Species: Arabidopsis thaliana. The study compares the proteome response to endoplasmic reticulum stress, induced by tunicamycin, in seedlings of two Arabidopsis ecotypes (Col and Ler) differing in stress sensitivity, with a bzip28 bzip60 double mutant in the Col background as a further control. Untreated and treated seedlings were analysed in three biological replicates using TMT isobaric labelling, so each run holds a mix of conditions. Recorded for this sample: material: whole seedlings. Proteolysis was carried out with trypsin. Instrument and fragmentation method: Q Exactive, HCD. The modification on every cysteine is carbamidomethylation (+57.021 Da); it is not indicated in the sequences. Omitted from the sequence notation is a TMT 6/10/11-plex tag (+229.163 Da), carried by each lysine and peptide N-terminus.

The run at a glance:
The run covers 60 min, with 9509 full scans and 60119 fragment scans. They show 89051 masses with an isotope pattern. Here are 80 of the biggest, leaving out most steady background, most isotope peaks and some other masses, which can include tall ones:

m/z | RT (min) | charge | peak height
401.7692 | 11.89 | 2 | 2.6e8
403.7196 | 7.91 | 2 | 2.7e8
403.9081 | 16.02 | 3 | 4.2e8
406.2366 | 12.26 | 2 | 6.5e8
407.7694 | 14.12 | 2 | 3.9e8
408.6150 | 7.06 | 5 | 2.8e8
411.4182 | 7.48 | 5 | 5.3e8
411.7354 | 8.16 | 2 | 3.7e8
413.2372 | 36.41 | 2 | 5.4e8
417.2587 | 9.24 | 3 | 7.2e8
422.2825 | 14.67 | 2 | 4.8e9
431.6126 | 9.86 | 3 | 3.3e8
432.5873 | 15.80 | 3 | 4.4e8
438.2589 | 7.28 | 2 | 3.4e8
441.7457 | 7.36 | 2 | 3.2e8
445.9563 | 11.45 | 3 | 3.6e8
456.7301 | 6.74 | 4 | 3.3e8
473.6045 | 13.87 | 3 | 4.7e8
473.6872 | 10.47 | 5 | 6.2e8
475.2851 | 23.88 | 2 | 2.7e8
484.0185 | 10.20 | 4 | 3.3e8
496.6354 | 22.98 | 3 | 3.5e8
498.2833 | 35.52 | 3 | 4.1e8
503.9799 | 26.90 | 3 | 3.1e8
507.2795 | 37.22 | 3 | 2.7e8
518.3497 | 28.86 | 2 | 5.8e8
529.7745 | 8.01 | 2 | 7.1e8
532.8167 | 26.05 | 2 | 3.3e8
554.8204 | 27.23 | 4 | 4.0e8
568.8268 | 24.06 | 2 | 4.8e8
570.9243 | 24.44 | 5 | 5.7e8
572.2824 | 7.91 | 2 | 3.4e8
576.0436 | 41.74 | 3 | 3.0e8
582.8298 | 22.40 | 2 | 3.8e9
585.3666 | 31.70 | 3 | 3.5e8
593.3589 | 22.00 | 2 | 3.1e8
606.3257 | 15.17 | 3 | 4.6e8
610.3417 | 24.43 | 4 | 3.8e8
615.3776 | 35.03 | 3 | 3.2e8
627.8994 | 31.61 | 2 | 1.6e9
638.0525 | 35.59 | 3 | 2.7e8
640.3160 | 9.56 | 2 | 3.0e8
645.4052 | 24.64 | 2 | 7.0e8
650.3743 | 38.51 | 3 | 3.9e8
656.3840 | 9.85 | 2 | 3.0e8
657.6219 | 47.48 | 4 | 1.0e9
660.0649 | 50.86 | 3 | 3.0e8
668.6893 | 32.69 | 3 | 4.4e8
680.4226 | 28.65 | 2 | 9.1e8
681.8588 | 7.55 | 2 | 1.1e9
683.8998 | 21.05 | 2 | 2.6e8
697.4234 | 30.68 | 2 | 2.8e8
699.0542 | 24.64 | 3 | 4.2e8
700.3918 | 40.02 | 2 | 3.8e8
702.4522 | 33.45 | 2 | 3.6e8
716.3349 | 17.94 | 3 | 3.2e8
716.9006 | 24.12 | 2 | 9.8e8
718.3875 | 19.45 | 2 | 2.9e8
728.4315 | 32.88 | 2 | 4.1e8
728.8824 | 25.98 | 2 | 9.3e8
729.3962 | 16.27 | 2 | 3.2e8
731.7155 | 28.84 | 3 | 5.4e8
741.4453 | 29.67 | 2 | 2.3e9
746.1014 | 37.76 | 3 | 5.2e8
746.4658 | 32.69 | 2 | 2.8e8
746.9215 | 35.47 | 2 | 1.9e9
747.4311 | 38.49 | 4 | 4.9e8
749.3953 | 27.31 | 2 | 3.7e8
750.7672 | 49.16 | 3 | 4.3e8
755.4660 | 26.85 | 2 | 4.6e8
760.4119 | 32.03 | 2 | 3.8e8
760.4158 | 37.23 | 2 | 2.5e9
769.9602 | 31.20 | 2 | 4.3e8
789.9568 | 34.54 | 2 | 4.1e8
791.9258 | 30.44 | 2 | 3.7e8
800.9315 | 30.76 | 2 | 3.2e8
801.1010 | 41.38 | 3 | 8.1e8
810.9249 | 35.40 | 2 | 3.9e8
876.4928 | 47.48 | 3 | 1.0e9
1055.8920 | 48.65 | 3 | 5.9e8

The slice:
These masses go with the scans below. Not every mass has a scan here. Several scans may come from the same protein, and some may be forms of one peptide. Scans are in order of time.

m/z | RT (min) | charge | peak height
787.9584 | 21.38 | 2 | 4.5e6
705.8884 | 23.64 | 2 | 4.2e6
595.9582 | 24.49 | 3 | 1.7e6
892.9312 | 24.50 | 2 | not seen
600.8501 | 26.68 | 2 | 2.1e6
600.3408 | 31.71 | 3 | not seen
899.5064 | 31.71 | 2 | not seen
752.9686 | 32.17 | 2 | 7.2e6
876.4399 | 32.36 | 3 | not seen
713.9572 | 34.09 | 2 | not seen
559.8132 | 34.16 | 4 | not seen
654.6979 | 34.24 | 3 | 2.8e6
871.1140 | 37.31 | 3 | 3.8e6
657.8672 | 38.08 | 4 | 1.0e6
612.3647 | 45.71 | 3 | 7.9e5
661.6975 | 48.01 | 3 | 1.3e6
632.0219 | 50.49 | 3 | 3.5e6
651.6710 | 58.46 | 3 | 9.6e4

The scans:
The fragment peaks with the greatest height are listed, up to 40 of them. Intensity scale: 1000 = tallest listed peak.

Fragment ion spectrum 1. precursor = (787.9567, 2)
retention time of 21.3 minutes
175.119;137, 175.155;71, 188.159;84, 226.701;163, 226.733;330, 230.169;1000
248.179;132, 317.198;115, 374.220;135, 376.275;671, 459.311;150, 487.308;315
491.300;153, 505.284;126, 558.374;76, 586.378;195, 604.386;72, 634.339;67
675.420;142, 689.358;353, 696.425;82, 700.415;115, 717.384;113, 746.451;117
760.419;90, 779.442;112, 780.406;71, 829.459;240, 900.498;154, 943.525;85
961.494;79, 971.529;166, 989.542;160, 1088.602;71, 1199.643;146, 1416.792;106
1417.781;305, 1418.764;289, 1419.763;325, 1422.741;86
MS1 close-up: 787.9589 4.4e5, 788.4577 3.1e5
Potential peptides: {"SGLVNEAAIDK": "99%"}
Fragment matches: y(1)+ (376.275), y(2)+ (491.300), y(3)+ (604.386), y(4)+ (675.420), y(5)+ (746.451), y(7)+ (989.542), y(8)+ (1088.602), b(1)+ (317.198), b(2)+ (374.220), b(3)+ (487.308), b(4)+ (586.378), b(5)+ (700.415), b(6)+ (829.459), b(7)+ (900.498), b(8)+ (971.529), b(10)+ (1199.643), a(3)+ (459.311), a(4)+ (558.374), a(8)+ (943.525), precursor-NH3++ (779.442), tag ion (230.169)

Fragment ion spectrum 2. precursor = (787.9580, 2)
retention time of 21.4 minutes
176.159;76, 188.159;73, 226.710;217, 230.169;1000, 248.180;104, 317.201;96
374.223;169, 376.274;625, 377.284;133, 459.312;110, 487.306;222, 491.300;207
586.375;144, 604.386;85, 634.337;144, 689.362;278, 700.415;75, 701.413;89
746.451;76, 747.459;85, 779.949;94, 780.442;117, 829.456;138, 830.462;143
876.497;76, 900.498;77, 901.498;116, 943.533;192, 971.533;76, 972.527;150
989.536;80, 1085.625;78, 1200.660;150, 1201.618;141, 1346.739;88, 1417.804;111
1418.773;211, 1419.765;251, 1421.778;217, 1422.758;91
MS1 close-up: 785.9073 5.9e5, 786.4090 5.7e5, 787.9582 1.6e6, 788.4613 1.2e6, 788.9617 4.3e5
The same precursor as scan 1 and at about the same time. Recurring here: scan 1's b(6)+, b(7)+, b(8)+, y(1)+, y(2)+, y(3)+, y(5)+ and y(7)+.
Potential peptides: {"SGLVNEAAIDK": "99%"}
Fragment matches: y(1)+ (376.274), y(2)+ (491.300), y(3)+ (604.386), y(5)+ (746.451), y(7)+ (989.536), b(1)+ (317.201), b(2)+ (374.223), b(3)+ (487.306), b(4)+ (586.375), b(5)+ (700.415), b(6)+ (829.456), b(7)+ (900.498), b(8)+ (971.533), y(7)-NH3+ (972.527), a(3)+ (459.312), a(8)+ (943.533), tag ion (230.169), y(1)+ iso1 (377.284), b(6)+ iso1 (830.462)

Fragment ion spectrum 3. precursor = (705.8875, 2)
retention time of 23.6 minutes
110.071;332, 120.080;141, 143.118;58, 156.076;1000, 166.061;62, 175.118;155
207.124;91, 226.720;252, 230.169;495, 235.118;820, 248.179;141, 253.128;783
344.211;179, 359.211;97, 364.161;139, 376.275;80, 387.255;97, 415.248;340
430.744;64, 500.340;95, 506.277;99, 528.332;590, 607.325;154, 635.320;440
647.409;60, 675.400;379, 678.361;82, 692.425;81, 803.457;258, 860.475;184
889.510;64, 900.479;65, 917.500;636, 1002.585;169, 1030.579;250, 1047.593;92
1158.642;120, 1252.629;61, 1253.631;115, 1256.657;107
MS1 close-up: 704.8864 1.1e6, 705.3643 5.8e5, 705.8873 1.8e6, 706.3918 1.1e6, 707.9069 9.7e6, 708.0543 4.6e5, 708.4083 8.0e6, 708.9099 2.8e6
Potential peptides: {"NALFQGGLQPH": "99%"}
Fragment matches: y(1)+ (156.076), y(2)+ (253.128), b(1)+ (344.211), b(2)+ (415.248), b(3)+ (528.332), b(4)+ (675.400), b(5)+ (803.457), b(6)+ (860.475), b(7)+ (917.500), b(8)+ (1030.579), b(9)+ (1158.642), y(2)-H2O+ (235.118), y(3)-NH3+ (364.161), b(7)-NH3+ (900.479), a(2)+ (387.255), a(3)+ (500.340), a(4)+ (647.409), a(7)+ (889.510), a(8)+ (1002.585), imm H (110.071), imm F (120.080), tag ion (230.169)

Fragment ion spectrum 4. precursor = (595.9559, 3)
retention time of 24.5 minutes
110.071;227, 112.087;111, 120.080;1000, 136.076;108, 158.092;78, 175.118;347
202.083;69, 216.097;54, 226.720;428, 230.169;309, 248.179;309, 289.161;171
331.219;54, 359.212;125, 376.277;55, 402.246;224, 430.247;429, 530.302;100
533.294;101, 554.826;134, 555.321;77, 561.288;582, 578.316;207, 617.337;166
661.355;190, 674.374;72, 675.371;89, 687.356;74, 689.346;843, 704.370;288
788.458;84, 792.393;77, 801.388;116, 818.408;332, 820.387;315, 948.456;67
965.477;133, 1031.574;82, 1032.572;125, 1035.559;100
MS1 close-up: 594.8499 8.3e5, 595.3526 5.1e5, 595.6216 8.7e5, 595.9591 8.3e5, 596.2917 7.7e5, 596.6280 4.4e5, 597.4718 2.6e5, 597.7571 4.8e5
Potential peptides: {"EAMQMFNSSQIGGR isolated at M+1": "99%"}
Fragment matches: y(1)+ (175.118), y(3)+ (289.161), y(4)+ (402.246), y(5)+ (530.302), y(6)+ (617.337), y(7)+ (704.370), y(8)+ (818.408), y(9)+ (965.477), b(1)+ (359.212), b(2)+ (430.247), b(3)+ (561.288), b(4)+ (689.346), b(5)+ (820.387), y(1)-NH3+ (158.092), y(8)-NH3+ (801.388), y(9)-NH3+ (948.456), a(1)+ (331.219), a(3)+ (533.294), a(4)+ (661.355), a(5)+ (792.393), int. NS (202.083), int. SQ (216.097), imm R-NH3 (112.087), imm F (120.080), tag ion (230.169)

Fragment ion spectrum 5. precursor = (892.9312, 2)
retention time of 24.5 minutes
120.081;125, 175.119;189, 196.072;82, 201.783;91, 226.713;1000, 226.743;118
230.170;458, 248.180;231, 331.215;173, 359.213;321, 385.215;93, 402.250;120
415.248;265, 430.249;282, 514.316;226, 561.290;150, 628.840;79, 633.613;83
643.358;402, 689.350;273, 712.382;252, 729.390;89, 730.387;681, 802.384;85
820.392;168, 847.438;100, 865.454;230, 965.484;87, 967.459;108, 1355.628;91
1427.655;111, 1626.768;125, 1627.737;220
Potential peptides: {"EAMQMFNSSQIGGR": "99%"}
Fragment matches: y(1)+ (175.119), y(4)+ (402.250), y(9)+ (965.484), y(12)+ (1355.628), b(1)+ (359.213), b(2)+ (430.249), b(3)+ (561.290), b(4)+ (689.350), b(5)+ (820.392), b(6)+ (967.459), y(4)-NH3+ (385.215), b(5)-H2O+ (802.384), a(1)+ (331.215), imm F (120.081), tag ion (230.170)

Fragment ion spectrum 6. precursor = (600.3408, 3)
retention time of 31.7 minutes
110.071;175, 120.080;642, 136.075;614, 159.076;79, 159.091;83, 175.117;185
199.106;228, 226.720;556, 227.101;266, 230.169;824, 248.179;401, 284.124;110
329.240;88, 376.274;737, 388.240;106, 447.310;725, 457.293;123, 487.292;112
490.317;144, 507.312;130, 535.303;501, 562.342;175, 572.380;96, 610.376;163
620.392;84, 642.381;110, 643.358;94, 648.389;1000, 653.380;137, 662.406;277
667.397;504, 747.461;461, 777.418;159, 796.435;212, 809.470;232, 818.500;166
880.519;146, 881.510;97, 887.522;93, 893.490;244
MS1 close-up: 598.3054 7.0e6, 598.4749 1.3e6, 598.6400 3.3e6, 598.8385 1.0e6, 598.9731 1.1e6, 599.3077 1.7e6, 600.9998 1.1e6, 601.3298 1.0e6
Potential peptides: {"ASFLVASPEGYAK isolated at M+1": "99%"}
Fragment matches: y(1)+ (376.274), y(2)+ (447.310), y(3)+ (610.376), y(4)+ (667.397), y(5)+ (796.435), y(6)+ (893.490), b(2)+ (388.240), b(3)+ (535.303), b(4)+ (648.389), b(5)+ (747.461), b(6)+ (818.500), b(7)-H2O+ (887.522), a(3)+ (507.312), a(4)+ (620.392), int. AS (159.076), int. PE-CO (199.106), int. PE (227.101), int. PEG (284.124), imm F (120.080), imm Y (136.075), tag ion (230.169)

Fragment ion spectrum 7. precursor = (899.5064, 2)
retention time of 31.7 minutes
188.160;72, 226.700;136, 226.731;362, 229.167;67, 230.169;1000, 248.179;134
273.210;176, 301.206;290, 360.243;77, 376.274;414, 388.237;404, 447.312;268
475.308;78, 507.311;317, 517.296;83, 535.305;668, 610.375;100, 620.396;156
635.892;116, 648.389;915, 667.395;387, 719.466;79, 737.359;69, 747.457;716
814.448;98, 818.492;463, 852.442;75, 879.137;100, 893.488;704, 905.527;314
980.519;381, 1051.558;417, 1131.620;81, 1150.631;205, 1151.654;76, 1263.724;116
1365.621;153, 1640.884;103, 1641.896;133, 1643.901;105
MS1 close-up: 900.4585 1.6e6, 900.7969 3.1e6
Potential peptides: {"ASFLVASPEGYAK": "99%"}
Fragment matches: y(1)+ (376.274), y(2)+ (447.312), y(3)+ (610.375), y(4)+ (667.395), y(6)+ (893.488), y(7)+ (980.519), y(8)+ (1051.558), y(9)+ (1150.631), b(1)+ (301.206), b(2)+ (388.237), b(3)+ (535.305), b(4)+ (648.389), b(5)+ (747.457), b(6)+ (818.492), b(7)+ (905.527), b(9)+ (1131.620), b(3)-H2O+ (517.296), a(1)+ (273.210), a(2)+ (360.243), a(3)+ (507.311), a(4)+ (620.396), a(5)+ (719.466), tag ion (230.169)

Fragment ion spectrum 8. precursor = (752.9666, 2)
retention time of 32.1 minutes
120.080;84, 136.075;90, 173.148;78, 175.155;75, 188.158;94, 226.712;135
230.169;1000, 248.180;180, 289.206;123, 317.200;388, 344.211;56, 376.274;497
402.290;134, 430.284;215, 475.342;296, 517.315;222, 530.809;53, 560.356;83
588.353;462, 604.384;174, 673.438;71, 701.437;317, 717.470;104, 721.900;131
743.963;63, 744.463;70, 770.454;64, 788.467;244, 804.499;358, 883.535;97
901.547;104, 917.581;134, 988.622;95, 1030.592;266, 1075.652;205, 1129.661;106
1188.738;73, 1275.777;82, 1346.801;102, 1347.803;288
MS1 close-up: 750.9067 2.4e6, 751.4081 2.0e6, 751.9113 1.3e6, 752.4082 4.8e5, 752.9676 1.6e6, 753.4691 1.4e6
Potential peptides: {"SISAISLEVK": "99%"}
Fragment matches: y(1)+ (376.274), y(2)+ (475.342), y(3)+ (604.384), y(4)+ (717.470), y(5)+ (804.499), y(6)+ (917.581), y(7)+ (988.622), y(8)+ (1075.652), y(9)+ (1188.738), b(1)+ (317.200), b(2)+ (430.284), b(3)+ (517.315), b(4)+ (588.353), b(5)+ (701.437), b(6)+ (788.467), b(7)+ (901.547), b(8)+ (1030.592), b(9)+ (1129.661), b(6)-H2O+ (770.454), b(7)-H2O+ (883.535), a(1)+ (289.206), a(2)+ (402.290), a(4)+ (560.356), a(5)+ (673.438), precursor-H2O++ (743.963), tag ion (230.169), precursor-H2O++ iso1 (744.463)

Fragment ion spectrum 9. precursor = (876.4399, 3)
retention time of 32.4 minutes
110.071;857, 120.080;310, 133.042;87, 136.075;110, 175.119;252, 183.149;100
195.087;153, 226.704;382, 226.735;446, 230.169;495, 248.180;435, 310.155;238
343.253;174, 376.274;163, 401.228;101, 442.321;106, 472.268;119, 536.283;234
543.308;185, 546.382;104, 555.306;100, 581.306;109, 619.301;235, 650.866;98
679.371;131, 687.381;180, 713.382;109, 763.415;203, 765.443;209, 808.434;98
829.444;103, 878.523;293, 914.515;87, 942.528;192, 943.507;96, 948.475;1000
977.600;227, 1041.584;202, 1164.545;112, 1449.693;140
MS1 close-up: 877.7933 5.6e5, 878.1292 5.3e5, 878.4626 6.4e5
Potential peptides: {"QNM[Oxidation]PLLVHGEVTDPSIDVFDR": "90%"}
Fragment matches: y(1)+ (175.119), y(4)+ (536.283), y(8)+ (948.475), y(10)+ (1164.545), y(13)+ (1449.693), b(2)+ (472.268), b(3)+ (619.301), b(5)+ (829.444), b(6)+ (942.528), b(7)+ (1041.584), b(3)-CH4SO+ (555.306), b(5)-CH4SO+ (765.443), b(6)-CH4SO+ (878.523), b(7)-CH4SO+ (977.600), b(8)-NH3++ (581.306), int. HG (195.087), imm H (110.071), imm F (120.080), tag ion (230.169)

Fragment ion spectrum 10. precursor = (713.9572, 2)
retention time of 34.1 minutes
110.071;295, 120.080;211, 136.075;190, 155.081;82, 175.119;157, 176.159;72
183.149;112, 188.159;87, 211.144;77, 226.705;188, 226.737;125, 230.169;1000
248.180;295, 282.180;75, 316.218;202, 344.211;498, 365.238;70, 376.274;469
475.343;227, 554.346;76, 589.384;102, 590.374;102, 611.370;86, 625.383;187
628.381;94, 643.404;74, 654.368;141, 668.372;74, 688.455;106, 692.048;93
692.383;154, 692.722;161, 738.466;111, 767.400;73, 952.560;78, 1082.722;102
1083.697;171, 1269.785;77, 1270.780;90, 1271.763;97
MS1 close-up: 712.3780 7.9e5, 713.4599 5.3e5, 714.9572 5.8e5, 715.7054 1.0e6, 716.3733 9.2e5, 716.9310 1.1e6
Potential peptides: {"NPLAIVNVK isolated at M+1": "65%", "NPLAIVN[Deamidated]VK": "25%"}
Fragment matches (best match): y(1)+ (376.274), y(2)+ (475.343), y(3)+ (589.384), y(4)+ (688.455), b(1)+ (344.211), b(3)+ (554.346), b(4)+ (625.383), b(5)+ (738.466), a(1)+ (316.218), int. PLA (282.180), tag ion (230.169)

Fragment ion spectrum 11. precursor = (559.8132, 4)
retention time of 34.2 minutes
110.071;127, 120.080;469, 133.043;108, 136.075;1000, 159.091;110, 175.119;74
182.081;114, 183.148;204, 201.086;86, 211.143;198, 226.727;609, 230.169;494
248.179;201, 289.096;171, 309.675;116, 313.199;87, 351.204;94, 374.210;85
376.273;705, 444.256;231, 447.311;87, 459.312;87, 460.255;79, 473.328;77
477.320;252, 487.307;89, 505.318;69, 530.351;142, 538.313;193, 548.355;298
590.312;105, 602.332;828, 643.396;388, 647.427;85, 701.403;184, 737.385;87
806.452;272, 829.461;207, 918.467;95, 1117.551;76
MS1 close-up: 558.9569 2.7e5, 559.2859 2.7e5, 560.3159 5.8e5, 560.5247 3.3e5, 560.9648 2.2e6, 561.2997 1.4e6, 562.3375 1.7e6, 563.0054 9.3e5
Potential peptides: {"SGIDVQCQVPLYVATK": "99%"}
Fragment matches: y(1)+ (376.273), y(2)+ (477.320), y(3)+ (548.355), y(4)+ (647.427), b(3)+ (487.307), b(4)+ (602.332), b(5)+ (701.403), b(6)+ (829.461), b(8)+ (1117.551), y(3)-H2O+ (530.351), a(3)+ (459.312), int. PL-CO (183.148), int. PL (211.143), int. QC (289.096), int. PLY (374.210), imm C(cam) (133.043), imm Y (136.075), tag ion (230.169)

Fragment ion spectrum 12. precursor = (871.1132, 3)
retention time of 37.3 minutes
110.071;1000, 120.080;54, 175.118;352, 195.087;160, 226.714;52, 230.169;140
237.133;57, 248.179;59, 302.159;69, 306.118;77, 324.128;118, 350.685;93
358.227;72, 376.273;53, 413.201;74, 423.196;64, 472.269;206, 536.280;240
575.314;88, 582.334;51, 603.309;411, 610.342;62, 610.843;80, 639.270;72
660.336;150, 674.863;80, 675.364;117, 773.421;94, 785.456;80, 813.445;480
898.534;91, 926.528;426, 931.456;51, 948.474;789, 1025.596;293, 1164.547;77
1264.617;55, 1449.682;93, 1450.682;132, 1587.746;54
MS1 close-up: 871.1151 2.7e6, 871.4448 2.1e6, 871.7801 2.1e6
Compared with scan 9, the neutral mass is about 15.98 Da lighter. Recurring here: that scan's b(2)+, y(1)+, y(4)+, y(8)+, y(10)+ and y(13)+. Moved by the same mass: scan 9's b(3)+ to 603.309, b(5)+ to 813.445, b(6)+ to 926.528, b(7)+ to 1025.596.
Potential peptides: {"QNMPLLVHGEVTDPSIDVFDR": "99%"}
Fragment matches: y(1)+ (175.118), y(4)+ (536.280), y(8)+ (948.474), y(10)+ (1164.547), y(13)+ (1449.682), b(1)+ (358.227), b(2)+ (472.269), b(3)+ (603.309), b(5)+ (813.445), b(6)+ (926.528), b(7)+ (1025.596), b(9)++ (610.342), b(10)++ (674.863), a(3)+ (575.314), a(5)+ (785.456), a(6)+ (898.534), int. HG (195.087), int. VH (237.133), int. HGE-H2O (306.118), int. HGE (324.128), int. VTDP (413.201), int. VHGE (423.196), imm H (110.071), imm F (120.080), tag ion (230.169), b(9)++ iso1 (610.843), b(10)++ iso1 (675.364), y(13)+ iso1 (1450.682)

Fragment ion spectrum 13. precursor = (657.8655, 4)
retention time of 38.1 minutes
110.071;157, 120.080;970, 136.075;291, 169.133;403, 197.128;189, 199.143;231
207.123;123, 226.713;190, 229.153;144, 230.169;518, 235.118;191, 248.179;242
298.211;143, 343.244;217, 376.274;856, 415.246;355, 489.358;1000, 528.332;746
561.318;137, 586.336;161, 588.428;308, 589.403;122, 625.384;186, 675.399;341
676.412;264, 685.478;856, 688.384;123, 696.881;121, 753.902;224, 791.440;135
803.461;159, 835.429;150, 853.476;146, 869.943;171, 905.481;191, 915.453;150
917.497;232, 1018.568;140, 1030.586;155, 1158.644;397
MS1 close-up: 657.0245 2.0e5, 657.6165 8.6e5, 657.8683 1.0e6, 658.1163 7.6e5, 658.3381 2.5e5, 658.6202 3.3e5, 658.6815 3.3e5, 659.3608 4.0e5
Potential peptides: {"NALFQGGLQPHNYCLPVLK isolated at M+1": "99%"}
Fragment matches: y(1)+ (376.274), y(2)+ (489.358), y(3)+ (588.428), y(4)+ (685.478), y(4)++ (343.244), b(2)+ (415.246), b(3)+ (528.332), b(4)+ (675.399), b(5)+ (803.461), b(7)+ (917.497), b(8)+ (1030.586), b(9)+ (1158.644), b(11)++ (696.881), b(12)++ (753.902), b(13)++ (835.429), b(14)++ (915.453), int. PV-CO (169.133), int. PV (197.128), int. PH-CO (207.123), int. PH (235.118), imm H (110.071), imm F (120.080), imm Y (136.075), tag ion (230.169), b(4)+ iso1 (676.412)

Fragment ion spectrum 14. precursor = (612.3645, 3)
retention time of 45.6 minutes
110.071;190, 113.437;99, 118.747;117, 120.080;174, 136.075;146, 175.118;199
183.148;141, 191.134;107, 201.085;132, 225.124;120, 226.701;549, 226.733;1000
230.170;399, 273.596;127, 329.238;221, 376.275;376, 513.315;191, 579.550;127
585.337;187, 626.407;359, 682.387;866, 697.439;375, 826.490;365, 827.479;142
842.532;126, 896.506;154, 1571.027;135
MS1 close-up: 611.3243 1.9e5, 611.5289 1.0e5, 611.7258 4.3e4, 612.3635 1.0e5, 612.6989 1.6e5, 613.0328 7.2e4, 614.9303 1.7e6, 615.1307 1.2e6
Potential peptides: {"VPSLAELTLPPAELR": "99%"}
Fragment matches: y(1)+ (175.118), y(5)+ (585.337), y(6)+ (682.387), y(8)+ (896.506), b(1)+ (329.238), b(3)+ (513.315), b(4)+ (626.407), b(5)+ (697.439), b(6)+ (826.490), int. AE (201.085), tag ion (230.170)

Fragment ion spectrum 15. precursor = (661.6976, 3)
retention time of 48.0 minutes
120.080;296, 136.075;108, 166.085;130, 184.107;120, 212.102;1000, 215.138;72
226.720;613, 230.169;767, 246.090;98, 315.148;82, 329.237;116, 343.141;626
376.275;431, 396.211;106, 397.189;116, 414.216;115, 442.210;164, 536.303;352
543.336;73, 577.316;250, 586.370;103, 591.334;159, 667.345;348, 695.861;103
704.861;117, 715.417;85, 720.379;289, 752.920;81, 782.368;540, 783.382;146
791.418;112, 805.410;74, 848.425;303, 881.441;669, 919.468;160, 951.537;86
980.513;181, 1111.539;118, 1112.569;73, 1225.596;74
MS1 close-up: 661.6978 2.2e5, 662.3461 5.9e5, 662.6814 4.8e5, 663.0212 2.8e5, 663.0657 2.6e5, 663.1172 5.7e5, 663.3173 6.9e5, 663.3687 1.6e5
Potential peptides: {"VFDEAGALDKLEAF": "99%"}
Fragment matches: y(1)+ (166.085), y(6)+ (951.537), b(1)+ (329.237), b(3)+ (591.334), b(4)+ (720.379), b(5)+ (791.418), b(6)+ (848.425), b(7)+ (919.468), b(10)++ (752.920), imm F (120.080), tag ion (230.169)

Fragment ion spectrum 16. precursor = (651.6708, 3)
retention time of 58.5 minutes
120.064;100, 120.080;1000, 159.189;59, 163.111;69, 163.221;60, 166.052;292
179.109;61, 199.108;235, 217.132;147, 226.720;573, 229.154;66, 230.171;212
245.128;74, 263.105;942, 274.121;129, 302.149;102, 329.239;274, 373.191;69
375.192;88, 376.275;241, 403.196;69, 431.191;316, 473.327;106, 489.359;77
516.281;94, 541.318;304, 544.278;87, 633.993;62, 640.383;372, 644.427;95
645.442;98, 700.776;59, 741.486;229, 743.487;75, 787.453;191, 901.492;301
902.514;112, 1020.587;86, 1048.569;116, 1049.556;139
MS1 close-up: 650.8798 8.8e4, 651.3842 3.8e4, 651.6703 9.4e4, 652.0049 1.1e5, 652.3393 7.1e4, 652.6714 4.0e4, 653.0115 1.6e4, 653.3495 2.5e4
Potential peptides: {"VPDVFNFPFGEIVPM[Oxidation]": "99%"}
Fragment matches: y(1)+ (166.052), y(2)+ (263.105), b(1)+ (329.239), b(3)+ (541.318), b(4)+ (640.383), b(5)+ (787.453), b(6)+ (901.492), b(7)+ (1048.569), y(2)-CH4SO+ (199.108), int. FP-CO (217.132), int. FP (245.128), int. PFG (302.149), int. PFGE (431.191), int. PFGEI (544.278), imm F (120.080), tag ion (230.171), b(7)+ iso1 (1049.556)

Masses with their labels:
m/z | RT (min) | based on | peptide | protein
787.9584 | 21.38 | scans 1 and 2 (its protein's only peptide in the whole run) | SGLVNEAAIDK | BXL4 (rests on one peptide)
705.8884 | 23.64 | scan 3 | NALFQGGLQPH | PYR4
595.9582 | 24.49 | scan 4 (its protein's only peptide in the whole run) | EAMQMFNSSQIGGR isolated at M+1 | CP33 (rests on one peptide)
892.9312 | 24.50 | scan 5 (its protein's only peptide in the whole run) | EAMQMFNSSQIGGR | CP33 (rests on one peptide)
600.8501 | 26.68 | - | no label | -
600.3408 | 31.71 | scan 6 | ASFLVASPEGYAK isolated at M+1 | KCR1
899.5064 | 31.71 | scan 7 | ASFLVASPEGYAK | KCR1
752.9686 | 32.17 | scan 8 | SISAISLEVK | LTA3
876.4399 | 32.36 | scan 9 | QNM[Oxidation]PLLVHGEVTDPSIDVFDR | PYR4
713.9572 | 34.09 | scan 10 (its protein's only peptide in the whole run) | NPLAIVNVK isolated at M+1 (uncertain) | CFM2 (rests on one peptide)
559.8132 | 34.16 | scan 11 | SGIDVQCQVPLYVATK | KCR1
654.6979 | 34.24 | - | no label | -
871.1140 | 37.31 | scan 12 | QNMPLLVHGEVTDPSIDVFDR | PYR4
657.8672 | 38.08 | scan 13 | NALFQGGLQPHNYCLPVLK isolated at M+1 | PYR4
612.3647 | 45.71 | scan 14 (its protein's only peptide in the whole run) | VPSLAELTLPPAELR | CFM2 (rests on one peptide)
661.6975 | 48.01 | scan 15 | VFDEAGALDKLEAF | PYR4
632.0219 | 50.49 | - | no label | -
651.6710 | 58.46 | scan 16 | VPDVFNFPFGEIVPM[Oxidation] | PYR4

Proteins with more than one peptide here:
- Scans 3, 9, 12, 13, 15 and 16: 5 peptides of Dihydroorotase, mitochondrial (PYR4, O04904). These scans cover residues 161-181, 238-256, 311-324 and 351-365 of its 377 residues.
- Scans 6, 7 and 11: 2 peptides of Very-long-chain 3-oxoacyl-CoA reductase 1 (KCR1, Q8L9C4). These scans cover residues 227-242 and 249-261 of its 318 residues.
- Scans 10 and 14: 2 peptides of CRM-domain containing factor CFM2, chloroplastic (CFM2, Q8L7C2). These scans cover residues 158-172 and 918-926 of its 1011 residues.